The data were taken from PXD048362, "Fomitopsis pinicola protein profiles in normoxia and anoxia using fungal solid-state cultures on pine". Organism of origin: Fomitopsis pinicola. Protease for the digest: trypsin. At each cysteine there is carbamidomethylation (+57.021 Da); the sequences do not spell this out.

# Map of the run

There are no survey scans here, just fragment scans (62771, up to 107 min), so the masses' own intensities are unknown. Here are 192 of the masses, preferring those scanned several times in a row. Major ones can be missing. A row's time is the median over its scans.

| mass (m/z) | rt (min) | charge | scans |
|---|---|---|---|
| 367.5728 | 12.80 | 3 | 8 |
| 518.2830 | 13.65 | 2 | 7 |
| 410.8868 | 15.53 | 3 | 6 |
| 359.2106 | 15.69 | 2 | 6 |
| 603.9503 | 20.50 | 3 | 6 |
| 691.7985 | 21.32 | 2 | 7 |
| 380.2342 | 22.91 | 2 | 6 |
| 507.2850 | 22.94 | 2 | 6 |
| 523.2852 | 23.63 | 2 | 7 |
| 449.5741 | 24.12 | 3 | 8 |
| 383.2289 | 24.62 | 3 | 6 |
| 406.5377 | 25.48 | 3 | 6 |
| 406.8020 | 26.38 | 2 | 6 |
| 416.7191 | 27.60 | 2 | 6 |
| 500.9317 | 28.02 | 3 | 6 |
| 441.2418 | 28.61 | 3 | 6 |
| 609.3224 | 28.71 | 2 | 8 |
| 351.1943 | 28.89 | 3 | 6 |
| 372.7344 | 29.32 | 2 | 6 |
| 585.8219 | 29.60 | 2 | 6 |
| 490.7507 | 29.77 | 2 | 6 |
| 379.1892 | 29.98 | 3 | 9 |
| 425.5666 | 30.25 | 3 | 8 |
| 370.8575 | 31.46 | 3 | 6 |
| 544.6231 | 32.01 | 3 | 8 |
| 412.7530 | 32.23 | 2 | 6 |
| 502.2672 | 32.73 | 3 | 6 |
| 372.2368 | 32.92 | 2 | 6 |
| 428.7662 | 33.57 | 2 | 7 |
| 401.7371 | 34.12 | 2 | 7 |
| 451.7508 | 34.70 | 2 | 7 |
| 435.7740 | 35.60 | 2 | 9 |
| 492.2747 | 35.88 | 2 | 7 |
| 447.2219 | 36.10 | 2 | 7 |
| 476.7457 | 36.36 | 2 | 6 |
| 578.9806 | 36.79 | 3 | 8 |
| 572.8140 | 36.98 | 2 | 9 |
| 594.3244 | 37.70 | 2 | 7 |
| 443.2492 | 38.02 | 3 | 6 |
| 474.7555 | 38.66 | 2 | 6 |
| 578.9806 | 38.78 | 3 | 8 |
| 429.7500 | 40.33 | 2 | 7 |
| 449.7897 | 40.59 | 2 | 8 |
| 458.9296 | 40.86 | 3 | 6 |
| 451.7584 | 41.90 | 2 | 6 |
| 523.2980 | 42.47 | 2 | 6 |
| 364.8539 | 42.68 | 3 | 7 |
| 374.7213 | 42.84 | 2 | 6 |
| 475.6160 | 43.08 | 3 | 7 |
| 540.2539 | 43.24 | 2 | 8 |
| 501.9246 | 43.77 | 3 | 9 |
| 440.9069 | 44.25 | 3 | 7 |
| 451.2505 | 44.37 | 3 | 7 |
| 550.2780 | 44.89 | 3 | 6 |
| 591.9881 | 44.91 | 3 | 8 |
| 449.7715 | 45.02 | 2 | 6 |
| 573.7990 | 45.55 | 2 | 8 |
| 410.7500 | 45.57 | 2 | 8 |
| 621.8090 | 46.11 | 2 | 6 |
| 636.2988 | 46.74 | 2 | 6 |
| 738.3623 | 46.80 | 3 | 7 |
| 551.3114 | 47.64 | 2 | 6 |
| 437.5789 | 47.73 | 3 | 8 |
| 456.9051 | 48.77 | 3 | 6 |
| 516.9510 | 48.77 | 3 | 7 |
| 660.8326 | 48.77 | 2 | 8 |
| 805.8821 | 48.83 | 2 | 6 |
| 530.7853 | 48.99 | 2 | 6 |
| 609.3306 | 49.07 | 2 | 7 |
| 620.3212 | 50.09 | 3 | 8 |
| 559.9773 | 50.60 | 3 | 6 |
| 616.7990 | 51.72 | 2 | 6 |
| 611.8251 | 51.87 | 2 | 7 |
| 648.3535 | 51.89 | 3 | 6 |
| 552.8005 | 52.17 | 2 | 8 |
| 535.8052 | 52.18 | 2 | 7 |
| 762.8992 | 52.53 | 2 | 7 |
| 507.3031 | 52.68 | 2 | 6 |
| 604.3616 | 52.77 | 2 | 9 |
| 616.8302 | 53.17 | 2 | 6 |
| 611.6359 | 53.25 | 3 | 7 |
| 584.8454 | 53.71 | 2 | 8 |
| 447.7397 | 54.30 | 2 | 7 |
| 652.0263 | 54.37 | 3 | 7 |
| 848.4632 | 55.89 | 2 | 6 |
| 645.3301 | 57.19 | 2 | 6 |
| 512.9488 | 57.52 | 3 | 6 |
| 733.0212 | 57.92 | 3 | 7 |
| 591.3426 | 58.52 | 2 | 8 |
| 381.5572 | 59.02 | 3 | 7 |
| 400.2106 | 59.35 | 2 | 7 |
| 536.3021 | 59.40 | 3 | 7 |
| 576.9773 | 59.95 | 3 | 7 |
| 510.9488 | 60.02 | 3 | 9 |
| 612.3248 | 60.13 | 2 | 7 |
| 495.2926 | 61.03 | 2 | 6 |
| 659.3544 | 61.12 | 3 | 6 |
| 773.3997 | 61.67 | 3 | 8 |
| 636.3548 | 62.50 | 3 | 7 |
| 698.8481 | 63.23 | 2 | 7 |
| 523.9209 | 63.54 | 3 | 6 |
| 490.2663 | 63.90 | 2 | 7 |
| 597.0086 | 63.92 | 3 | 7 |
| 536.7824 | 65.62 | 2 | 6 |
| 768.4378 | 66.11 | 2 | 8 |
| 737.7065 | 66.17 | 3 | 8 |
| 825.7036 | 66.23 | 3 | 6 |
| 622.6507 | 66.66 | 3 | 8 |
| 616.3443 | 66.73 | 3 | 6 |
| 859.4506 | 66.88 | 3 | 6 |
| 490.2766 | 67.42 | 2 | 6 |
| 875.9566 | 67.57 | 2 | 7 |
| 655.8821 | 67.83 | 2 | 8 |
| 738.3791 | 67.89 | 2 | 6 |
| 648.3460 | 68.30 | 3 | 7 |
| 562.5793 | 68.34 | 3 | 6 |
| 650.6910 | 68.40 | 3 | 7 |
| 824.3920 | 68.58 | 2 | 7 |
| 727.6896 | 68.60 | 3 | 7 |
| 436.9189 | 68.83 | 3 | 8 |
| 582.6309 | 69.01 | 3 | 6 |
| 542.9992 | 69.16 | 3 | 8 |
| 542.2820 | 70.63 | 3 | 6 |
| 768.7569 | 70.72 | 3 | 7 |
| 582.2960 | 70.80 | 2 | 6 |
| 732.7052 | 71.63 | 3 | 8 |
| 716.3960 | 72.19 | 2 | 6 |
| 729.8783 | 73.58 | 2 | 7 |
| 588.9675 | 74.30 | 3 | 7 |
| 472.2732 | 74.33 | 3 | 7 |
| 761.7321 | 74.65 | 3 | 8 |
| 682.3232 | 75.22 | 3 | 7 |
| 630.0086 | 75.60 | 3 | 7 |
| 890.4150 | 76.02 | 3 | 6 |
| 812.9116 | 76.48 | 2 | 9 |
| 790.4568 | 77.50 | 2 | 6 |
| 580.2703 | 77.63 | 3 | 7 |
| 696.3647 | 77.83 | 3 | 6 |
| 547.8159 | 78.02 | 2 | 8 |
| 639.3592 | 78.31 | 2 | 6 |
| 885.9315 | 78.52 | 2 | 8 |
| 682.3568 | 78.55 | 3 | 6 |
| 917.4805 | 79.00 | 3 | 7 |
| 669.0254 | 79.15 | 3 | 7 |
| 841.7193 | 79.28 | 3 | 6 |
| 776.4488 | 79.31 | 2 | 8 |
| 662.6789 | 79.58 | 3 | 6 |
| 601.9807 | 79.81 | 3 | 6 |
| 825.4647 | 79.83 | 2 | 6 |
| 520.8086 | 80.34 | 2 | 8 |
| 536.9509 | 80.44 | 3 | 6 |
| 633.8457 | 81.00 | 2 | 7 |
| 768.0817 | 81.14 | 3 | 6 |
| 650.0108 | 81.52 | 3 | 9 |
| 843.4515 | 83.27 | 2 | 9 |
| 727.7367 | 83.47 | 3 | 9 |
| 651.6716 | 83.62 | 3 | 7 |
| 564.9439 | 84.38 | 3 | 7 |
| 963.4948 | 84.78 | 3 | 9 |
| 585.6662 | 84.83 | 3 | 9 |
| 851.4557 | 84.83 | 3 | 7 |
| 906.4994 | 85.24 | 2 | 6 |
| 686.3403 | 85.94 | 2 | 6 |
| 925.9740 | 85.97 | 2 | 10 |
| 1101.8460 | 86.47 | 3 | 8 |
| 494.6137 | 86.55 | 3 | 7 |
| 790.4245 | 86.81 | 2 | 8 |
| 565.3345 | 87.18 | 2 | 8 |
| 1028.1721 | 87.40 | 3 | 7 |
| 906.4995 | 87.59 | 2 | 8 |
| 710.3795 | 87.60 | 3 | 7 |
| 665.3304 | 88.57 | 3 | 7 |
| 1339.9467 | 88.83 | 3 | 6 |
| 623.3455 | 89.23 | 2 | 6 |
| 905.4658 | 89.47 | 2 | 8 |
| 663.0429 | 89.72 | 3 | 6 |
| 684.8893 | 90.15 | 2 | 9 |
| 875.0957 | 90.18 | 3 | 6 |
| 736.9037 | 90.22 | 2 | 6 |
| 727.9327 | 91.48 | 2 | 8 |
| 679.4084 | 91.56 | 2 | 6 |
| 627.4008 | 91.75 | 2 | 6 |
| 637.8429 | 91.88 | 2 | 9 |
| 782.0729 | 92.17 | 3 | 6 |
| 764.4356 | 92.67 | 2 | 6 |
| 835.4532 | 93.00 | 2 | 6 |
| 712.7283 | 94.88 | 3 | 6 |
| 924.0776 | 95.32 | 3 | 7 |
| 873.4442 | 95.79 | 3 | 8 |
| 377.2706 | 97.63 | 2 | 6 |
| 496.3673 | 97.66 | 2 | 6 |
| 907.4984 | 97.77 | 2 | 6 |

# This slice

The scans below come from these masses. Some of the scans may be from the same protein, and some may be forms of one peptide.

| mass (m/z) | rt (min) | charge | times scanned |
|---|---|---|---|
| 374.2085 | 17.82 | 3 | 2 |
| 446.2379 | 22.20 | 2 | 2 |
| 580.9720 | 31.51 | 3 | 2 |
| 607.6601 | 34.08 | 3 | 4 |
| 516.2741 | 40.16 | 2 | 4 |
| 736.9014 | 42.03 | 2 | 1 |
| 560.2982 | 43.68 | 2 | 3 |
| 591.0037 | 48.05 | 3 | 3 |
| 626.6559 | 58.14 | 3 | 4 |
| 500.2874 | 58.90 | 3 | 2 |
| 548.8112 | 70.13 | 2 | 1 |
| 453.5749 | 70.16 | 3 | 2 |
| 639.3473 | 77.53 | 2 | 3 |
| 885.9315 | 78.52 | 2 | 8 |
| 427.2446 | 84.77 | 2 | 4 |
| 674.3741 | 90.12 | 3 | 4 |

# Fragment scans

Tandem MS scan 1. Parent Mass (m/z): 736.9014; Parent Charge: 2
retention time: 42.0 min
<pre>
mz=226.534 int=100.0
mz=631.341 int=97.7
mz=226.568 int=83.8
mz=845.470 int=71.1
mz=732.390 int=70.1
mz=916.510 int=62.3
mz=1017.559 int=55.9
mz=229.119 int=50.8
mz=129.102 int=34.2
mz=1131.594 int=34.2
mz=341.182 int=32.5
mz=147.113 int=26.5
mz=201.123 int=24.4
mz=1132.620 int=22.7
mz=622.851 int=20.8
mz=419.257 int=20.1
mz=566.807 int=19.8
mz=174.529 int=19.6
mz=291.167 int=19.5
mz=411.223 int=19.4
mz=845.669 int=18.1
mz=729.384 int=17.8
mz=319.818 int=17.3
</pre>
First choice: LDLNTALTPDKGSK (0.99)
From: Voltage-dependent ion-selective channel (FOMPIDRAFT_1024988, S8DWK0, Fomitopsis schrenkii)
Assigned peaks: 129.102 -> y1-H2O; 147.113 -> y1; 201.123 -> a2; 229.119 -> b2; 291.167 -> y3; 341.182 -> int PDK; 419.257 -> y4; 622.851 -> y12++; 631.341 -> y6; 732.390 -> y7; 845.470 -> y8; 916.510 -> y9; 1017.559 -> y10; 1131.594 -> y11

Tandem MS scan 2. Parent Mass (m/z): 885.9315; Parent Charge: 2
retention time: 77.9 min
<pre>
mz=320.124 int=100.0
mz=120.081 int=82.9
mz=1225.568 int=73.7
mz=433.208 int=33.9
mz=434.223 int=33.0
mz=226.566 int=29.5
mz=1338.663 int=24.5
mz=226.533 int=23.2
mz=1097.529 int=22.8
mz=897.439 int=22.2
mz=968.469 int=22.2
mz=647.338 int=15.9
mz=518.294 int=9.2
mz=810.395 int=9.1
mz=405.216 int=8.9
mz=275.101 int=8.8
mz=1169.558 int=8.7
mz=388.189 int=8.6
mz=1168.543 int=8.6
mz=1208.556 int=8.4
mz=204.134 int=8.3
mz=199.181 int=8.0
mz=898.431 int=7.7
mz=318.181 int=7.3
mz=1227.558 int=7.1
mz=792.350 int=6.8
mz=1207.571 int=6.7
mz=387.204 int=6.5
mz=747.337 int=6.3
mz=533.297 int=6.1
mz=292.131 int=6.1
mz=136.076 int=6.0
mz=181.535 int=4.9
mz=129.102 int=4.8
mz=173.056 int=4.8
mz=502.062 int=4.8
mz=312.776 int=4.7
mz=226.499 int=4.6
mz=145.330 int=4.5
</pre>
First choice: DGFLLGAEASYNVTEGK (0.99)
From: Voltage-dependent ion-selective channel (FOMPIDRAFT_1024988, S8DWK0, Fomitopsis schrenkii)
Assigned peaks: 120.081 -> immonium F; 129.102 -> y1-H2O; 136.076 -> immonium Y; 173.056 -> b2; 204.134 -> y2; 292.131 -> a3; 318.181 -> int GFL; 320.124 -> b3; 405.216 -> a4; 433.208 -> b4; 434.223 -> y4; 533.297 -> y5; 647.338 -> y6; 810.395 -> y7; 897.439 -> y8; 968.469 -> y9; 1097.529 -> y10; 1168.543 -> y11; 1207.571 -> y12-H2O; 1208.556 -> y12-NH3; 1225.568 -> y12; 1338.663 -> y13

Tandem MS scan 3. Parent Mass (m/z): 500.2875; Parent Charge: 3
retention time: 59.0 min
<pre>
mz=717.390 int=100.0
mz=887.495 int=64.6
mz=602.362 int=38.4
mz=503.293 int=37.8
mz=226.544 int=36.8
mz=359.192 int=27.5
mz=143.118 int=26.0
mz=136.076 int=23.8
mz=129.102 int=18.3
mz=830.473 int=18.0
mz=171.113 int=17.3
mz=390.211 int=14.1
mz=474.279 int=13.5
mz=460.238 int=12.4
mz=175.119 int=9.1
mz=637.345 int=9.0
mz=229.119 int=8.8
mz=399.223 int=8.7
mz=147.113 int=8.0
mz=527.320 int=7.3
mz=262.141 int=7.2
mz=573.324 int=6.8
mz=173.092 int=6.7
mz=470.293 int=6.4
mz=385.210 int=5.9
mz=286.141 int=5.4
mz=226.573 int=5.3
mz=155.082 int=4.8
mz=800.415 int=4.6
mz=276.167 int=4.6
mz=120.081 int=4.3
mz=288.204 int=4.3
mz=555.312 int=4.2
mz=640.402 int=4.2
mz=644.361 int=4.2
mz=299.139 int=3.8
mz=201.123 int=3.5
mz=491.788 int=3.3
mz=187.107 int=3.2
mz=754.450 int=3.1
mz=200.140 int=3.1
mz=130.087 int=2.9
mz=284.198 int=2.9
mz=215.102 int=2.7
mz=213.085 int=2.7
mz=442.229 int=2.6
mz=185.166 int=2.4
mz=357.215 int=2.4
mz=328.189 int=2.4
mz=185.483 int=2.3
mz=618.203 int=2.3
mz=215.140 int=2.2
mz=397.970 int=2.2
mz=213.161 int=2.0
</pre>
First choice: GLKLDLNTALTPDK (0.99)
From: Voltage-dependent ion-selective channel (FOMPIDRAFT_1024988, S8DWK0, Fomitopsis schrenkii)
Assigned peaks: 129.102 -> y1-H2O; 130.087 -> y1-NH3; 143.118 -> a2; 147.113 -> y1; 171.113 -> b2; 262.141 -> y2; 357.215 -> int KLD; 359.192 -> y3; 442.229 -> y4-H2O; 460.238 -> y4; 527.320 -> b5; 555.312 -> y5-H2O; 573.324 -> y5; 640.402 -> b6; 644.361 -> y6; 754.450 -> b7
Further peaks fit a co-eluting peptide: LGIDVLNTR, charge 2, m/z 500.79; its peaks: 175.119 -> y1; 276.167 -> y2; 284.198 -> b3; 390.211 -> y3; 399.223 -> b4; 503.293 -> y4; 602.362 -> y5; 717.390 -> y6; 830.473 -> y7; 887.495 -> y8

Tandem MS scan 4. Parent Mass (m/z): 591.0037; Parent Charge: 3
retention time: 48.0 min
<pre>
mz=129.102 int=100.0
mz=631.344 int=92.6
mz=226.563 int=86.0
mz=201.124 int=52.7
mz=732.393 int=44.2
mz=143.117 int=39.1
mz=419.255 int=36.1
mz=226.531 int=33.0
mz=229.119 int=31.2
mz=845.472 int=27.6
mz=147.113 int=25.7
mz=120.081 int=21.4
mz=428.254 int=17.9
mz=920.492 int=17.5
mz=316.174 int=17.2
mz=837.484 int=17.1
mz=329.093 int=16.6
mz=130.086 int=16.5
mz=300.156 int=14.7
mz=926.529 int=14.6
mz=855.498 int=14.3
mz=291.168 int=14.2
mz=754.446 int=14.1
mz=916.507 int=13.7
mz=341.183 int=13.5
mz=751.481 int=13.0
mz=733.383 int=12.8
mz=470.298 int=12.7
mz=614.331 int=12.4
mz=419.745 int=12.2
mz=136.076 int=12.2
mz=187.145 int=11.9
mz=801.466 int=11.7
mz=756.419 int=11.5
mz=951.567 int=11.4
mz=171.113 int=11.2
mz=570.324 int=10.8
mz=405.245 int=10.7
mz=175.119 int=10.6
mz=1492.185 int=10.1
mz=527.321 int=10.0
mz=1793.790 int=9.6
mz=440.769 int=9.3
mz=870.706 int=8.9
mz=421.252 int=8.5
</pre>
Relative to scan 3, the neutral mass is about 272.15 Da heavier. The peaks in common include that scan's b2, b5, b7 and y1. Moved by the same mass: that scan's y3 to 631.344 (y6 here), y4 to 732.393 (y7 here), y5 to 845.472 (y8 here), y6 to 916.507 (y9 here).
First choice: GLKLDLNTALTPDKGSK (0.99)
From: Voltage-dependent ion-selective channel (FOMPIDRAFT_1024988, S8DWK0, Fomitopsis schrenkii)
Assigned peaks: 129.102 -> y1-H2O; 130.086 -> y1-NH3; 143.117 -> a2; 147.113 -> y1; 171.113 -> b2; 291.168 -> y3; 316.174 -> y6++; 341.183 -> int PDK; 419.255 -> y4; 419.745 -> b8-NH3++; 428.254 -> b8++; 470.298 -> int LKLD; 527.321 -> b5; 614.331 -> y12-NH3++; 631.344 -> y6; 732.393 -> y7; 754.446 -> b7; 837.484 -> b8-H2O; 845.472 -> y8; 855.498 -> b8; 916.507 -> y9; 926.529 -> b9
Further peaks fit a co-eluting peptide: DLAEAHVLAIK, charge 2, m/z 590.34; its peaks: 229.119 -> b2; 300.156 -> b3; 751.481 -> y7; 920.492 -> b9; 951.567 -> y9

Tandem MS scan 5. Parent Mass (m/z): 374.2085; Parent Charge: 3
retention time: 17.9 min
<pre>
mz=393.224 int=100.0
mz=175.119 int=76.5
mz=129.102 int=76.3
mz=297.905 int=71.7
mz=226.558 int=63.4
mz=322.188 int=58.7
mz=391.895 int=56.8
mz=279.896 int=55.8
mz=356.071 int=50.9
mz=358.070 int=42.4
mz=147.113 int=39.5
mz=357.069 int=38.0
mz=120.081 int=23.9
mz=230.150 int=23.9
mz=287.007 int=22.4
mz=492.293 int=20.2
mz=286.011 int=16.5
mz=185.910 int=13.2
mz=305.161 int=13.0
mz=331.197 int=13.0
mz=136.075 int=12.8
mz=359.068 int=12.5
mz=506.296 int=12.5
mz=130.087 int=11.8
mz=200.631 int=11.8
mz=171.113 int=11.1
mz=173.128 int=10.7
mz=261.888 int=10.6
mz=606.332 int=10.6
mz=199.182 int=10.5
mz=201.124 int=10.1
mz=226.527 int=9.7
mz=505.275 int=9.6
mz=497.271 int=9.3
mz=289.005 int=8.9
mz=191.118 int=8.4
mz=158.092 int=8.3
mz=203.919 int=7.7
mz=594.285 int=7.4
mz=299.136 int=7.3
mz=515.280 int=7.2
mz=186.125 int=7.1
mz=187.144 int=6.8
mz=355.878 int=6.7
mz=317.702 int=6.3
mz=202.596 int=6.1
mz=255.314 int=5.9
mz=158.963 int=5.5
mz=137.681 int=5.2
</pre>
First choice: TKTPSNVAFR (0.99)
From: Voltage-dependent ion-selective channel (FOMPIDRAFT_1024988, S8DWK0, Fomitopsis schrenkii)
Assigned peaks: 120.081 -> immonium F; 158.092 -> y1-NH3; 175.119 -> y1; 230.150 -> b2; 299.136 -> int PSN; 305.161 -> y2-NH3; 322.188 -> y2; 331.197 -> b3; 393.224 -> y3; 492.293 -> y4; 497.271 -> b5-H2O; 515.280 -> b5; 606.332 -> y5

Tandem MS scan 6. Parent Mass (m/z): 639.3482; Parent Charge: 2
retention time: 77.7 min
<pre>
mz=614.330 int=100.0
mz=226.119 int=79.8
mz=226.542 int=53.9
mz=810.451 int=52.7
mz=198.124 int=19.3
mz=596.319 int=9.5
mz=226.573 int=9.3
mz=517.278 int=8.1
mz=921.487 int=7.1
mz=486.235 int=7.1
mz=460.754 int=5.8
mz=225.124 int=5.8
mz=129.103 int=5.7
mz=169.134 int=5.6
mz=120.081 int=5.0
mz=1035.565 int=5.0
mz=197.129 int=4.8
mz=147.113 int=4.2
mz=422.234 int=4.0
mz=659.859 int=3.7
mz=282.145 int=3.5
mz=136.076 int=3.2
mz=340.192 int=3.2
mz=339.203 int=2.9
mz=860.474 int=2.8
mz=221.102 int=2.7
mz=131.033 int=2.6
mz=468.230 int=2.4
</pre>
First choice: [+42.0106]-SLPQPVPPSWK (0.99)
From: Voltage-dependent ion-selective channel (FOMPIDRAFT_1024988, S8DWK0, Fomitopsis schrenkii)
Assigned peaks: 129.103 -> y1-H2O; 147.113 -> y1; 169.134 -> int PV-CO; 197.129 -> int PV; 198.124 -> int PQ-CO; 225.124 -> b2-H2O; 226.119 -> int PQ; 282.145 -> int PPS; 339.203 -> int LPQ; 460.754 -> y8-H2O++; 517.278 -> y4; 596.319 -> y5-H2O; 614.330 -> y5; 810.451 -> y7; 921.487 -> y8-NH3; 1035.565 -> y9

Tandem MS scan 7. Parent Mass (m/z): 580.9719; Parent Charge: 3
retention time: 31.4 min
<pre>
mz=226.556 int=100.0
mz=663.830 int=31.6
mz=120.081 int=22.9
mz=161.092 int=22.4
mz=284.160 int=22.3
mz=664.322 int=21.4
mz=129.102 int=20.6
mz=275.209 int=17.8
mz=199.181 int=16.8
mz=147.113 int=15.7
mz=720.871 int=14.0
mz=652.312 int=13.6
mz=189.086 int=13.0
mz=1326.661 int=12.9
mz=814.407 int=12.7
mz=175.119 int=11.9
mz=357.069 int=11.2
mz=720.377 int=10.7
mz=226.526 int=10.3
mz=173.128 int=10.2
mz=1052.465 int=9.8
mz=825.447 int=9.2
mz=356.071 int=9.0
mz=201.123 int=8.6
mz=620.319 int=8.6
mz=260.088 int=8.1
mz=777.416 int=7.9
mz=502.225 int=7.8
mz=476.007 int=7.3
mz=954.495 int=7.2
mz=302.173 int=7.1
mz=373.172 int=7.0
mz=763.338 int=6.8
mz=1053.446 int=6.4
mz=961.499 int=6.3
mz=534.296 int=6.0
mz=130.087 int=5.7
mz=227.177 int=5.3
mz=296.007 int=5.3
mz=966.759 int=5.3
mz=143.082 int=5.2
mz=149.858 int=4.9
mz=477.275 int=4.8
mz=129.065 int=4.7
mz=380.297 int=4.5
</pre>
First choice: TSLISGDLEGKYSDKK (0.99)
From: Voltage-dependent ion-selective channel (FOMPIDRAFT_1024988, S8DWK0, Fomitopsis schrenkii)
Assigned peaks: 129.102 -> y1-H2O; 130.087 -> y1-NH3; 147.113 -> y1; 161.092 -> a2; 189.086 -> b2; 260.088 -> int SGD; 275.209 -> y2; 284.160 -> b3-H2O; 302.173 -> b3; 373.172 -> int ISGD; 477.275 -> y4; 534.296 -> y9++; 620.319 -> y11++; 663.830 -> y12++; 720.377 -> y13++; 825.447 -> y7; 954.495 -> y8; 1326.661 -> y12

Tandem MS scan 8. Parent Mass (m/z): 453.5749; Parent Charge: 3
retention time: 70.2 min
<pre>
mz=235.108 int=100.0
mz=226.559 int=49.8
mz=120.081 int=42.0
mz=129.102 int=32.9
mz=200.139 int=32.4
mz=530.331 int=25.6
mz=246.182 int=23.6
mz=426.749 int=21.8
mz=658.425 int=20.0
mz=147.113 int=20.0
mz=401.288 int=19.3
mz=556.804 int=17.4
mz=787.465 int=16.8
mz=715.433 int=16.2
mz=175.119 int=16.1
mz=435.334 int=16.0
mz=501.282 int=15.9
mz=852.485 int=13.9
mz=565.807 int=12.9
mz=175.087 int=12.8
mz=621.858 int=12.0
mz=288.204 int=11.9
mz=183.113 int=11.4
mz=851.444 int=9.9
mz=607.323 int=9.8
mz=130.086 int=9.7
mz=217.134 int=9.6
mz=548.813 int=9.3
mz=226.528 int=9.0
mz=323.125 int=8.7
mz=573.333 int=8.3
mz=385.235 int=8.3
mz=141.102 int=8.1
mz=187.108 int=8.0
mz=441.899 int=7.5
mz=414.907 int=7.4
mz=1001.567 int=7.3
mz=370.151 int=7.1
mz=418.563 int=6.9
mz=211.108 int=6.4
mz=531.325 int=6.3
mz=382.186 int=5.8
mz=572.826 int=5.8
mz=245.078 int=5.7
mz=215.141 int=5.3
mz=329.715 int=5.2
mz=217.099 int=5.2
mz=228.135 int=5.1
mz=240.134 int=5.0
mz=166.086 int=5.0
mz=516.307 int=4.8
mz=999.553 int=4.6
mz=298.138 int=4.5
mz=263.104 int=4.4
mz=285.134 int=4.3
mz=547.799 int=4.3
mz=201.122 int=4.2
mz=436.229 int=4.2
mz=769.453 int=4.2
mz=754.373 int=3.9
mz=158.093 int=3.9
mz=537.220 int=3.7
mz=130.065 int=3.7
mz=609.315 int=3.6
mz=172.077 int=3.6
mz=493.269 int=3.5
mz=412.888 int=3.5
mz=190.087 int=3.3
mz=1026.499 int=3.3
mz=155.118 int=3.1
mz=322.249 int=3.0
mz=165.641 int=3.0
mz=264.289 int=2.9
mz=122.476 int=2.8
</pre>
First choice: DFPFHGVALEVK (0.99)
From: Voltage-dependent ion-selective channel (FOMPIDRAFT_1024988, S8DWK0, Fomitopsis schrenkii)
Assigned peaks: 120.081 -> immonium F; 129.102 -> y1-H2O; 130.086 -> y1-NH3; 147.113 -> y1; 235.108 -> a2; 246.182 -> y2; 263.104 -> b2; 329.715 -> y6++; 382.186 -> int PFH; 426.749 -> y8++; 548.813 -> y10++; 609.315 -> int PFHGVA; 658.425 -> y6; 715.433 -> y7; 852.485 -> y8; 999.553 -> y9
Further peaks fit a co-eluting peptide: NLEDVEKELLR, charge 3, m/z 453.25; its peaks: 175.119 -> y1; 228.135 -> b2; 288.204 -> y2; 401.288 -> y3; 530.331 -> y4; 787.465 -> y6; 1001.567 -> y8

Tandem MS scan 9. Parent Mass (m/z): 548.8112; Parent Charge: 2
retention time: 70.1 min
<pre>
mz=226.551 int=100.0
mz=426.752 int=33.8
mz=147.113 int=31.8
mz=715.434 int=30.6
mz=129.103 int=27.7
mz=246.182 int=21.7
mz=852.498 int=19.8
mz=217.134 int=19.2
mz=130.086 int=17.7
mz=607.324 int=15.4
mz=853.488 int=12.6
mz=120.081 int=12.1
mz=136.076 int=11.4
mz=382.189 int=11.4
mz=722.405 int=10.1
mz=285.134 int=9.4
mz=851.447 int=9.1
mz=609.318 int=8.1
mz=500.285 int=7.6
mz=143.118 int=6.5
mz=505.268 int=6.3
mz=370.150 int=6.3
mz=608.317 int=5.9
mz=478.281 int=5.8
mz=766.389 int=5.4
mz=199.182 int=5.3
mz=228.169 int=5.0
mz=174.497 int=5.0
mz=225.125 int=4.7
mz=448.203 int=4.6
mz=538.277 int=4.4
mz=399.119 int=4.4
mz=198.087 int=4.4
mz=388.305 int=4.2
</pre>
Compared with scan 8, the neutral mass is about 262.10 Da lighter. The peaks in common include that scan's y1, y2, y7, y8 and y8++.
First choice: PFHGVALEVK (0.99)
From: Voltage-dependent ion-selective channel (FOMPIDRAFT_1024988, S8DWK0, Fomitopsis schrenkii)
Assigned peaks: 120.081 -> immonium F; 129.103 -> y1-H2O; 130.086 -> y1-NH3; 147.113 -> y1; 217.134 -> a2; 228.169 -> y2-H2O; 246.182 -> y2; 285.134 -> int FH; 382.189 -> b3; 426.752 -> y8++; 500.285 -> y9++; 538.277 -> b5; 609.318 -> b6; 715.434 -> y7; 722.405 -> b7; 851.447 -> b8; 852.498 -> y8

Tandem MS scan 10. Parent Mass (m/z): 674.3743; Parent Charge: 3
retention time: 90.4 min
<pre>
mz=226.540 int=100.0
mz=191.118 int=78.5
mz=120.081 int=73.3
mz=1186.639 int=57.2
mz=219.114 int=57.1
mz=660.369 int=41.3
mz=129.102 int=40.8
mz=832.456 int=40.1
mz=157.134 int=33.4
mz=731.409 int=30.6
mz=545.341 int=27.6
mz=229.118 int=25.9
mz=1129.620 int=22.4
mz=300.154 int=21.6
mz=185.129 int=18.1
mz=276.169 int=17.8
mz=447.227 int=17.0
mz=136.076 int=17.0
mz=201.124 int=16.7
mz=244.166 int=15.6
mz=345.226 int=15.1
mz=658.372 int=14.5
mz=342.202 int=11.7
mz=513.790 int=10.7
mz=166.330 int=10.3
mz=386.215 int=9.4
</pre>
First choice: AFLDLFKGPTVTADTVIGR (0.99)
From: Voltage-dependent ion-selective channel (FOMPIDRAFT_1024988, S8DWK0, Fomitopsis schrenkii)
Assigned peaks: 120.081 -> immonium F; 191.118 -> a2; 201.124 -> int TV; 219.114 -> b2; 229.118 -> int LD; 276.169 -> int FK; 342.202 -> int LDL; 345.226 -> y3; 447.227 -> b4; 545.341 -> y5; 660.369 -> y6; 731.409 -> y7; 832.456 -> y8; 1129.620 -> y11; 1186.639 -> y12

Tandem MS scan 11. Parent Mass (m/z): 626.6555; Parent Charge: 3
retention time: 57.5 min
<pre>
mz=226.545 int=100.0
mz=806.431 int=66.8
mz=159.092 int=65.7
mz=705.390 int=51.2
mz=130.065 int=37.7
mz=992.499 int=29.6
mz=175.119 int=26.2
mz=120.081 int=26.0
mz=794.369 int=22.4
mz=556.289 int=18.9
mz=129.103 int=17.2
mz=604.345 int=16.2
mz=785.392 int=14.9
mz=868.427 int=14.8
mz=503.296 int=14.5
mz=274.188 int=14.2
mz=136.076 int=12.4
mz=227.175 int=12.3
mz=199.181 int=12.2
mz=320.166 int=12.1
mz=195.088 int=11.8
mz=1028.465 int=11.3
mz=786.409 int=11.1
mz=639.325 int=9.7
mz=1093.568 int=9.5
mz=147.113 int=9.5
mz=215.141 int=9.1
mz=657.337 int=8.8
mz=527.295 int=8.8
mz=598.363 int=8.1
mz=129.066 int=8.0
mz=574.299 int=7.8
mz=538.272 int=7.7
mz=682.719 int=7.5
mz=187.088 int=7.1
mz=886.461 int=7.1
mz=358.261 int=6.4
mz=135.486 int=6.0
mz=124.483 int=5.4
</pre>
First choice: HGLTFTQTWTTTNTLR (0.99)
From: Voltage-dependent ion-selective channel (FOMPIDRAFT_1024988, S8DWK0, Fomitopsis schrenkii)
Assigned peaks: 120.081 -> immonium F; 159.092 -> immonium W; 175.119 -> y1; 195.088 -> b2; 215.141 -> int LT; 320.166 -> b6-H2O++; 503.296 -> y4; 538.272 -> b5-H2O; 556.289 -> b5; 604.345 -> y5; 639.325 -> b6-H2O; 657.337 -> b6; 705.390 -> y6; 785.392 -> b7; 806.431 -> y7; 868.427 -> b8-H2O; 1093.568 -> y9

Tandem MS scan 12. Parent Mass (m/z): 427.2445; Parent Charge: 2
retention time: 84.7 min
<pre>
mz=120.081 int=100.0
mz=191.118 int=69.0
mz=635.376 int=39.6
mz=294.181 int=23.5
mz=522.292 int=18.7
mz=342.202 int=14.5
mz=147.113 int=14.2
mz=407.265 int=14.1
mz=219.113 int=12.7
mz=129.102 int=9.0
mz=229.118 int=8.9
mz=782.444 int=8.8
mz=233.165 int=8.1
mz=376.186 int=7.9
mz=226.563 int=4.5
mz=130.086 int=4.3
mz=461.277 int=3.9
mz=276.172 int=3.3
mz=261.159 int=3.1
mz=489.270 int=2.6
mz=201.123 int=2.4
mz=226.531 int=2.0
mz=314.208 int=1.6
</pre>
First choice: AFLDLFK (0.99)
From: Voltage-dependent ion-selective channel (FOMPIDRAFT_1024988, S8DWK0, Fomitopsis schrenkii)
Assigned peaks: 120.081 -> immonium F; 129.102 -> y1-H2O; 130.086 -> y1-NH3; 147.113 -> y1; 191.118 -> a2; 201.123 -> int LD-CO; 219.113 -> b2; 229.118 -> int LD; 233.165 -> int FL-CO; 261.159 -> int FL; 276.172 -> y2-H2O; 294.181 -> y2; 342.202 -> int LDL; 376.186 -> int FLD; 407.265 -> y3; 489.270 -> int FLDL; 522.292 -> y4; 635.376 -> y5; 782.444 -> y6

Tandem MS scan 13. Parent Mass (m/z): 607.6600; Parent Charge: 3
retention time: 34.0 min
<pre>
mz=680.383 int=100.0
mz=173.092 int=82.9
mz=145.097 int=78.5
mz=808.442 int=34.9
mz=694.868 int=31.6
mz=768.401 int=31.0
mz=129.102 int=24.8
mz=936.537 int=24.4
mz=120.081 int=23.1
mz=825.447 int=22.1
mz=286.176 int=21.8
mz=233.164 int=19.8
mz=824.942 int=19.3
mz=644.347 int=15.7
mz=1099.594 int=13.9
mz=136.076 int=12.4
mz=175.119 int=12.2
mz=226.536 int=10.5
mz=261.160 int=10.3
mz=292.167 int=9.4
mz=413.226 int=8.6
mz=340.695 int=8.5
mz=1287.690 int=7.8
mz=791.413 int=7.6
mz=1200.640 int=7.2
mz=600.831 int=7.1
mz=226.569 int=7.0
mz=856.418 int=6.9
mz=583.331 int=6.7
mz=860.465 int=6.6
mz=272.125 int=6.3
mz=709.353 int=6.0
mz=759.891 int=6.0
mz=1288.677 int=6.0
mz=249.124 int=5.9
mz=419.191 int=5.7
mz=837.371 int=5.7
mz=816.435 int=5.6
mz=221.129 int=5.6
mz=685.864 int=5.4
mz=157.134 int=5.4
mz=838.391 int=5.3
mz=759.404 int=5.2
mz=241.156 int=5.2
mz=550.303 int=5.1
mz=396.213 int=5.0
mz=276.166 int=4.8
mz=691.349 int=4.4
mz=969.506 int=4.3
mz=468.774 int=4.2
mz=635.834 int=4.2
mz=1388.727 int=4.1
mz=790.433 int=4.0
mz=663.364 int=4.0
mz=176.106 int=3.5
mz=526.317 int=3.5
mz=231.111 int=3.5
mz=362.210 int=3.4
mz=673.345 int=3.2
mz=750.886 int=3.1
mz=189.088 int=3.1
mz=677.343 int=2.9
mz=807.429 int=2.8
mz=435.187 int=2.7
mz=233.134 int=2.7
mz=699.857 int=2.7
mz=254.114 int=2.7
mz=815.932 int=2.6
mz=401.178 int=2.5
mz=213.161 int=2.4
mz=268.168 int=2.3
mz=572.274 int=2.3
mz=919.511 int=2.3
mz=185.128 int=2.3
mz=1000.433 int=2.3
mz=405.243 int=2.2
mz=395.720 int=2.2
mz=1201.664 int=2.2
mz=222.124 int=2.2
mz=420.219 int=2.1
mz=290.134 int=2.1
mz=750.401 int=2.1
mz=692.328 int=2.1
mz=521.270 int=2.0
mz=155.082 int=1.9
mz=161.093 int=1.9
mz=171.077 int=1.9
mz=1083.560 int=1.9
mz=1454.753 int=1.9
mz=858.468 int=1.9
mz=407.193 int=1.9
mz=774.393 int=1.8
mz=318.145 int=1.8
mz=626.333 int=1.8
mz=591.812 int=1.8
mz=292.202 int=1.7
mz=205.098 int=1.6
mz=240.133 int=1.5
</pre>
First choice: TALFTSTYKQPGLHTR (0.99)
From: Voltage-dependent ion-selective channel (FOMPIDRAFT_1024988, S8DWK0, Fomitopsis schrenkii)
Assigned peaks: 120.081 -> immonium F; 136.076 -> immonium Y; 145.097 -> a2; 155.082 -> b2-H2O; 157.134 -> int AL-CO; 161.093 -> int TS-CO; 171.077 -> int TS-H2O; 173.092 -> b2; 175.119 -> y1; 185.128 -> int AL; 189.088 -> int TS; 221.129 -> int FT-CO; 231.111 -> int FT-H2O; 233.164 -> int LF-CO; 249.124 -> int FT; 261.160 -> int LF; 268.168 -> b3-H2O; 272.125 -> int TST-H2O; 276.166 -> y2; 286.176 -> b3; 290.134 -> int TST; 292.167 -> y5++; 340.695 -> y6++; 362.210 -> int LFT; 395.720 -> y7-H2O++; 396.213 -> y7-NH3++; 413.226 -> y3; 468.774 -> y8++; 521.270 -> int TYKQ; 550.303 -> y9++; 583.331 -> y5; 600.831 -> y10++; 635.834 -> y11-NH3++; 644.347 -> y11++; 680.383 -> y6; 685.864 -> y12-H2O++; 694.868 -> y12++; 759.404 -> y13-H2O++; 759.891 -> y13-NH3++; 768.401 -> y13++; 790.433 -> y7-H2O; 791.413 -> y7-NH3; 808.442 -> y7; 815.932 -> y14-H2O++; 816.435 -> y14-NH3++; 824.942 -> y14++; 825.447 -> y14++ isotope; 860.465 -> y15++; 919.511 -> y8-NH3; 936.537 -> y8; 1099.594 -> y9; 1200.640 -> y10; 1287.690 -> y11; 1388.727 -> y12

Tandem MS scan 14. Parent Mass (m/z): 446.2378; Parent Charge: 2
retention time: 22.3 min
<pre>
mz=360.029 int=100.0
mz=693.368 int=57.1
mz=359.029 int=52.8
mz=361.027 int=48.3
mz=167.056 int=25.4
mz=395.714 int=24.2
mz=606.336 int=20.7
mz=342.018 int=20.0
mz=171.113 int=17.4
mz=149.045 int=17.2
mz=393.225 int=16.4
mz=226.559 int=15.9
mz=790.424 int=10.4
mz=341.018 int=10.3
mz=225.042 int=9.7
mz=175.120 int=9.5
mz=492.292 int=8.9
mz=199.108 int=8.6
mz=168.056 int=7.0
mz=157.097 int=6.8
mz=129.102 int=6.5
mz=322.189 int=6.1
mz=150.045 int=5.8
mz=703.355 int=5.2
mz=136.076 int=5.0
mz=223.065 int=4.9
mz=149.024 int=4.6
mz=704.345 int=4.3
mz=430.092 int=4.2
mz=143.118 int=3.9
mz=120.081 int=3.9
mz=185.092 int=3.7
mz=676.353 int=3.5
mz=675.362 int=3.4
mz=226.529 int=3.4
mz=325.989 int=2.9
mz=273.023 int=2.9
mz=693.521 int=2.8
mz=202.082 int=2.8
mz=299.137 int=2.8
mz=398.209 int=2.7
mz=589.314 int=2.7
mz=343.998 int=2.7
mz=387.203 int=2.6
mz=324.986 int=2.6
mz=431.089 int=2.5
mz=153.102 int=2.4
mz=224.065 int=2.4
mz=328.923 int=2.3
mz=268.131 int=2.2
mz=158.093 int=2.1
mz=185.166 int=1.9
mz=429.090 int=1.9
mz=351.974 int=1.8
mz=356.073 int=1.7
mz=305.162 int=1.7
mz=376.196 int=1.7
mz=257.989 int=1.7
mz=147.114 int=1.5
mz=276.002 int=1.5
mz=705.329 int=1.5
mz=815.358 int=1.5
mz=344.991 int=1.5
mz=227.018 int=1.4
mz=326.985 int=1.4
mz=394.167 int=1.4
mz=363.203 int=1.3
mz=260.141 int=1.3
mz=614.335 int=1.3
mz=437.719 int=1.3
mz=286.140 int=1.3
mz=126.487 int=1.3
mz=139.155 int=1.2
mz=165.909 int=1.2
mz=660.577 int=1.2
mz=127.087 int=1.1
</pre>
Relative to scan 5, the neutral mass is about 229.14 Da lighter. Shared peaks include that scan's y1, y2, y3, y4 and y5. Moved by the same mass: scan 5's b5 to 286.140 (b3 here).
First choice: TPSNVAFR (0.99)
From: Voltage-dependent ion-selective channel (FOMPIDRAFT_1024988, S8DWK0, Fomitopsis schrenkii)
Assigned peaks: 120.081 -> immonium F; 158.093 -> y1-NH3; 171.113 -> a2; 175.120 -> y1; 199.108 -> b2; 268.131 -> b3-H2O; 286.140 -> b3; 299.137 -> int PSN; 305.162 -> y2-NH3; 322.189 -> y2; 376.196 -> y3-NH3; 387.203 -> y7-NH3++; 393.225 -> y3; 395.714 -> y7++; 492.292 -> y4; 589.314 -> y5-NH3; 606.336 -> y5; 675.362 -> y6-H2O; 693.368 -> y6; 790.424 -> y7

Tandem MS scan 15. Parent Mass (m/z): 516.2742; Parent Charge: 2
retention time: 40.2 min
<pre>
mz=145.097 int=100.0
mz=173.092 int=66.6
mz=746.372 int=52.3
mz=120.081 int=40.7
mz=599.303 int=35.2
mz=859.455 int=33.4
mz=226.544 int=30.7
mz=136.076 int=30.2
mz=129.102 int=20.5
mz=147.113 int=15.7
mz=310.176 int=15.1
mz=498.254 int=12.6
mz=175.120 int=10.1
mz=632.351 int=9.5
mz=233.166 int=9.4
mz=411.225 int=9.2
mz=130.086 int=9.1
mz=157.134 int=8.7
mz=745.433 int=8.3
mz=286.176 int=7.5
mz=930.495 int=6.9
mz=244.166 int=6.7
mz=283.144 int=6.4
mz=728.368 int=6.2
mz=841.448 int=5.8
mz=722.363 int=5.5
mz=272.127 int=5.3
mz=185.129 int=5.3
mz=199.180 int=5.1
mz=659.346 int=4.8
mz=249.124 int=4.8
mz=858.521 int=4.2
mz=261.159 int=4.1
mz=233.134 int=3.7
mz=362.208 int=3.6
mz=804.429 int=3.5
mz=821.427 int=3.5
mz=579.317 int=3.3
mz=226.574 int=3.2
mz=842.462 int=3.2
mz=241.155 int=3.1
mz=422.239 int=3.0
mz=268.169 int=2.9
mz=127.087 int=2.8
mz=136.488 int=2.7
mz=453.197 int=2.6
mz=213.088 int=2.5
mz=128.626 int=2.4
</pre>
Compared with scan 13, this peptide measures about 789.42 Da lighter. Recurring here: that scan's b2 and b3. Moved by the same mass: that scan's y8 to 147.113 (y1 here), y9 to 310.176 (y2 here), y10 to 411.225 (y3 here), y11 to 498.254 (y4 here), y12 to 599.303 (y5 here).
First choice: TALFTSTYK (0.99)
From: Voltage-dependent ion-selective channel (FOMPIDRAFT_1024988, S8DWK0, Fomitopsis schrenkii)
Assigned peaks: 120.081 -> immonium F; 129.102 -> y1-H2O; 130.086 -> y1-NH3; 136.076 -> immonium Y; 145.097 -> a2; 147.113 -> y1; 157.134 -> int AL-CO; 173.092 -> b2; 185.129 -> int AL; 233.166 -> int LF-CO; 249.124 -> int FT; 261.159 -> int LF; 268.169 -> b3-H2O; 286.176 -> b3; 310.176 -> y2; 362.208 -> int LFT; 411.225 -> y3; 453.197 -> int TSTY; 498.254 -> y4; 599.303 -> y5; 728.368 -> y6-H2O; 746.372 -> y6; 841.448 -> y7-H2O; 859.455 -> y7; 930.495 -> y8

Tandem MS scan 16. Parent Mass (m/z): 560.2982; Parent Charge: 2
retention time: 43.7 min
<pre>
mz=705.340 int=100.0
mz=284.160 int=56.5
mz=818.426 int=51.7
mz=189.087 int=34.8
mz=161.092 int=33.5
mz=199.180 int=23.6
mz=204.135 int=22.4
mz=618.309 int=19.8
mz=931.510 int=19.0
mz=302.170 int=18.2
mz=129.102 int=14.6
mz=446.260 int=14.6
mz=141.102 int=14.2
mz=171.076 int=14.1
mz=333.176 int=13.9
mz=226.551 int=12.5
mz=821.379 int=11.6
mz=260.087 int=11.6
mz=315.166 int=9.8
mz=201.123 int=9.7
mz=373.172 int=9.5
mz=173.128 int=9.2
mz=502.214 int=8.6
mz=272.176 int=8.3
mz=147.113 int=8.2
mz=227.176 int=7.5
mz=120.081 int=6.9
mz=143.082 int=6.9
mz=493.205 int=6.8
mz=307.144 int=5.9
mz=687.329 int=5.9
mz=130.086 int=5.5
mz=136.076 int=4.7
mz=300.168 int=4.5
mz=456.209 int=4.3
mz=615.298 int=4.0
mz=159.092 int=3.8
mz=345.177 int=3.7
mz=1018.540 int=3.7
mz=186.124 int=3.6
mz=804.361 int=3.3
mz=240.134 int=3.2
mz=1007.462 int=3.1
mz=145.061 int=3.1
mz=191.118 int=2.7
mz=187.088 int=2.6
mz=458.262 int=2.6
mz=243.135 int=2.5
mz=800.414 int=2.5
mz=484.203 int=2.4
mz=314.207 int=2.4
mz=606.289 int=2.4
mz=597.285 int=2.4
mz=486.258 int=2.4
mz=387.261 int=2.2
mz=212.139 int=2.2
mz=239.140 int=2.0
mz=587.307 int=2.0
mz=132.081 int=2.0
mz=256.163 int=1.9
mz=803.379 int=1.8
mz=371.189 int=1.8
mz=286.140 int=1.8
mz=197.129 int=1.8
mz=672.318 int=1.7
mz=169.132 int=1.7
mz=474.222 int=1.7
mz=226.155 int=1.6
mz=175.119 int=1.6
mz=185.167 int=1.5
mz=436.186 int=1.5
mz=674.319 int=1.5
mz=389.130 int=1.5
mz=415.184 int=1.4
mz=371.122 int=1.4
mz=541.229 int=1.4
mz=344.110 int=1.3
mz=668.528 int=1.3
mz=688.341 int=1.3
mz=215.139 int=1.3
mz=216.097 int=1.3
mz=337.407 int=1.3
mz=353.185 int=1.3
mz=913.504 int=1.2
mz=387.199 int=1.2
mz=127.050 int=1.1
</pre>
Relative to scan 7, this peptide measures about 621.31 Da lighter. The peaks in common include scan 7's b2, b3 and y1. Moved by the same mass: that scan's y7 to 204.135 (y2 here), y8 to 333.176 (y3 here), y12 to 705.340 (y7 here).
First choice: TSLISGDLEGK (0.99)
From: Voltage-dependent ion-selective channel (FOMPIDRAFT_1024988, S8DWK0, Fomitopsis schrenkii)
Assigned peaks: 127.050 -> int SG-H2O; 129.102 -> y1-H2O; 130.086 -> y1-NH3; 145.061 -> int SG; 147.113 -> y1; 161.092 -> a2; 171.076 -> b2-H2O; 173.128 -> int SL-CO; 186.124 -> y2-H2O; 189.087 -> b2; 199.180 -> int LI-CO; 201.123 -> int SL; 204.135 -> y2; 215.139 -> int LE-CO; 227.176 -> int LI; 243.135 -> int LE; 260.087 -> int SGD; 284.160 -> b3-H2O; 286.140 -> int GDL; 302.170 -> b3; 314.207 -> int SLI; 315.166 -> y3-H2O; 333.176 -> y3; 373.172 -> int ISGD; 415.184 -> int GDLE; 446.260 -> y4; 618.309 -> y6; 687.329 -> y7-H2O; 705.340 -> y7; 800.414 -> y8-H2O; 818.426 -> y8; 913.504 -> y9-H2O; 931.510 -> y9; 1018.540 -> y10
Further peaks fit a co-eluting peptide: LWNTLGECK, charge 2, m/z 560.78; its peaks: 300.168 -> b2; 307.144 -> y2; 436.186 -> y3; 493.205 -> y4; 606.289 -> y5; 821.379 -> y7; 1007.462 -> y8

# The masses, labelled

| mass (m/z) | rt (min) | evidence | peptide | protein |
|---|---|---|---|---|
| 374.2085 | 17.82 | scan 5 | TKTPSNVAFR | Voltage-dependent ion-selective channel (S8DWK0) |
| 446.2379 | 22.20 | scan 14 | TPSNVAFR | Voltage-dependent ion-selective channel (S8DWK0) |
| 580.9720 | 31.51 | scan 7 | TSLISGDLEGKYSDKK | Voltage-dependent ion-selective channel (S8DWK0) |
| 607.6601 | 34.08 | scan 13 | TALFTSTYKQPGLHTR | Voltage-dependent ion-selective channel (S8DWK0) |
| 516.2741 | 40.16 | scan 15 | TALFTSTYK | Voltage-dependent ion-selective channel (S8DWK0) |
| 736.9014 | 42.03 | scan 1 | LDLNTALTPDKGSK | Voltage-dependent ion-selective channel (S8DWK0) |
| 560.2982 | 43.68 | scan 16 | TSLISGDLEGK | Voltage-dependent ion-selective channel (S8DWK0) |
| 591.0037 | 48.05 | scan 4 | GLKLDLNTALTPDKGSK | Voltage-dependent ion-selective channel (S8DWK0) |
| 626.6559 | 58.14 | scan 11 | HGLTFTQTWTTTNTLR | Voltage-dependent ion-selective channel (S8DWK0) |
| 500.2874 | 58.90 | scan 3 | GLKLDLNTALTPDK | Voltage-dependent ion-selective channel (S8DWK0) |
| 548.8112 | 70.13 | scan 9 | PFHGVALEVK | Voltage-dependent ion-selective channel (S8DWK0) |
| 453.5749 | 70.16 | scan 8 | DFPFHGVALEVK | Voltage-dependent ion-selective channel (S8DWK0) |
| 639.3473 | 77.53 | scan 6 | [+42.0106]-SLPQPVPPSWK | Voltage-dependent ion-selective channel (S8DWK0) |
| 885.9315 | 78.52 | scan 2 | DGFLLGAEASYNVTEGK | Voltage-dependent ion-selective channel (S8DWK0) |
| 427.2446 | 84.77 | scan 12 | AFLDLFK | Voltage-dependent ion-selective channel (S8DWK0) |
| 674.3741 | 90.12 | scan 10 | AFLDLFKGPTVTADTVIGR | Voltage-dependent ion-selective channel (S8DWK0) |

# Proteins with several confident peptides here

- Scans 1, 2, 3, 4, 5, 6, 7, 8, 9, 10, 11, 12, 13, 14, 15 and 16: 16 peptides of Voltage-dependent ion-selective channel (FOMPIDRAFT_1024988, S8DWK0, Fomitopsis schrenkii). These scans cover residues 2-12, 25-46, 55-86 and 98-166 of its 294 residues.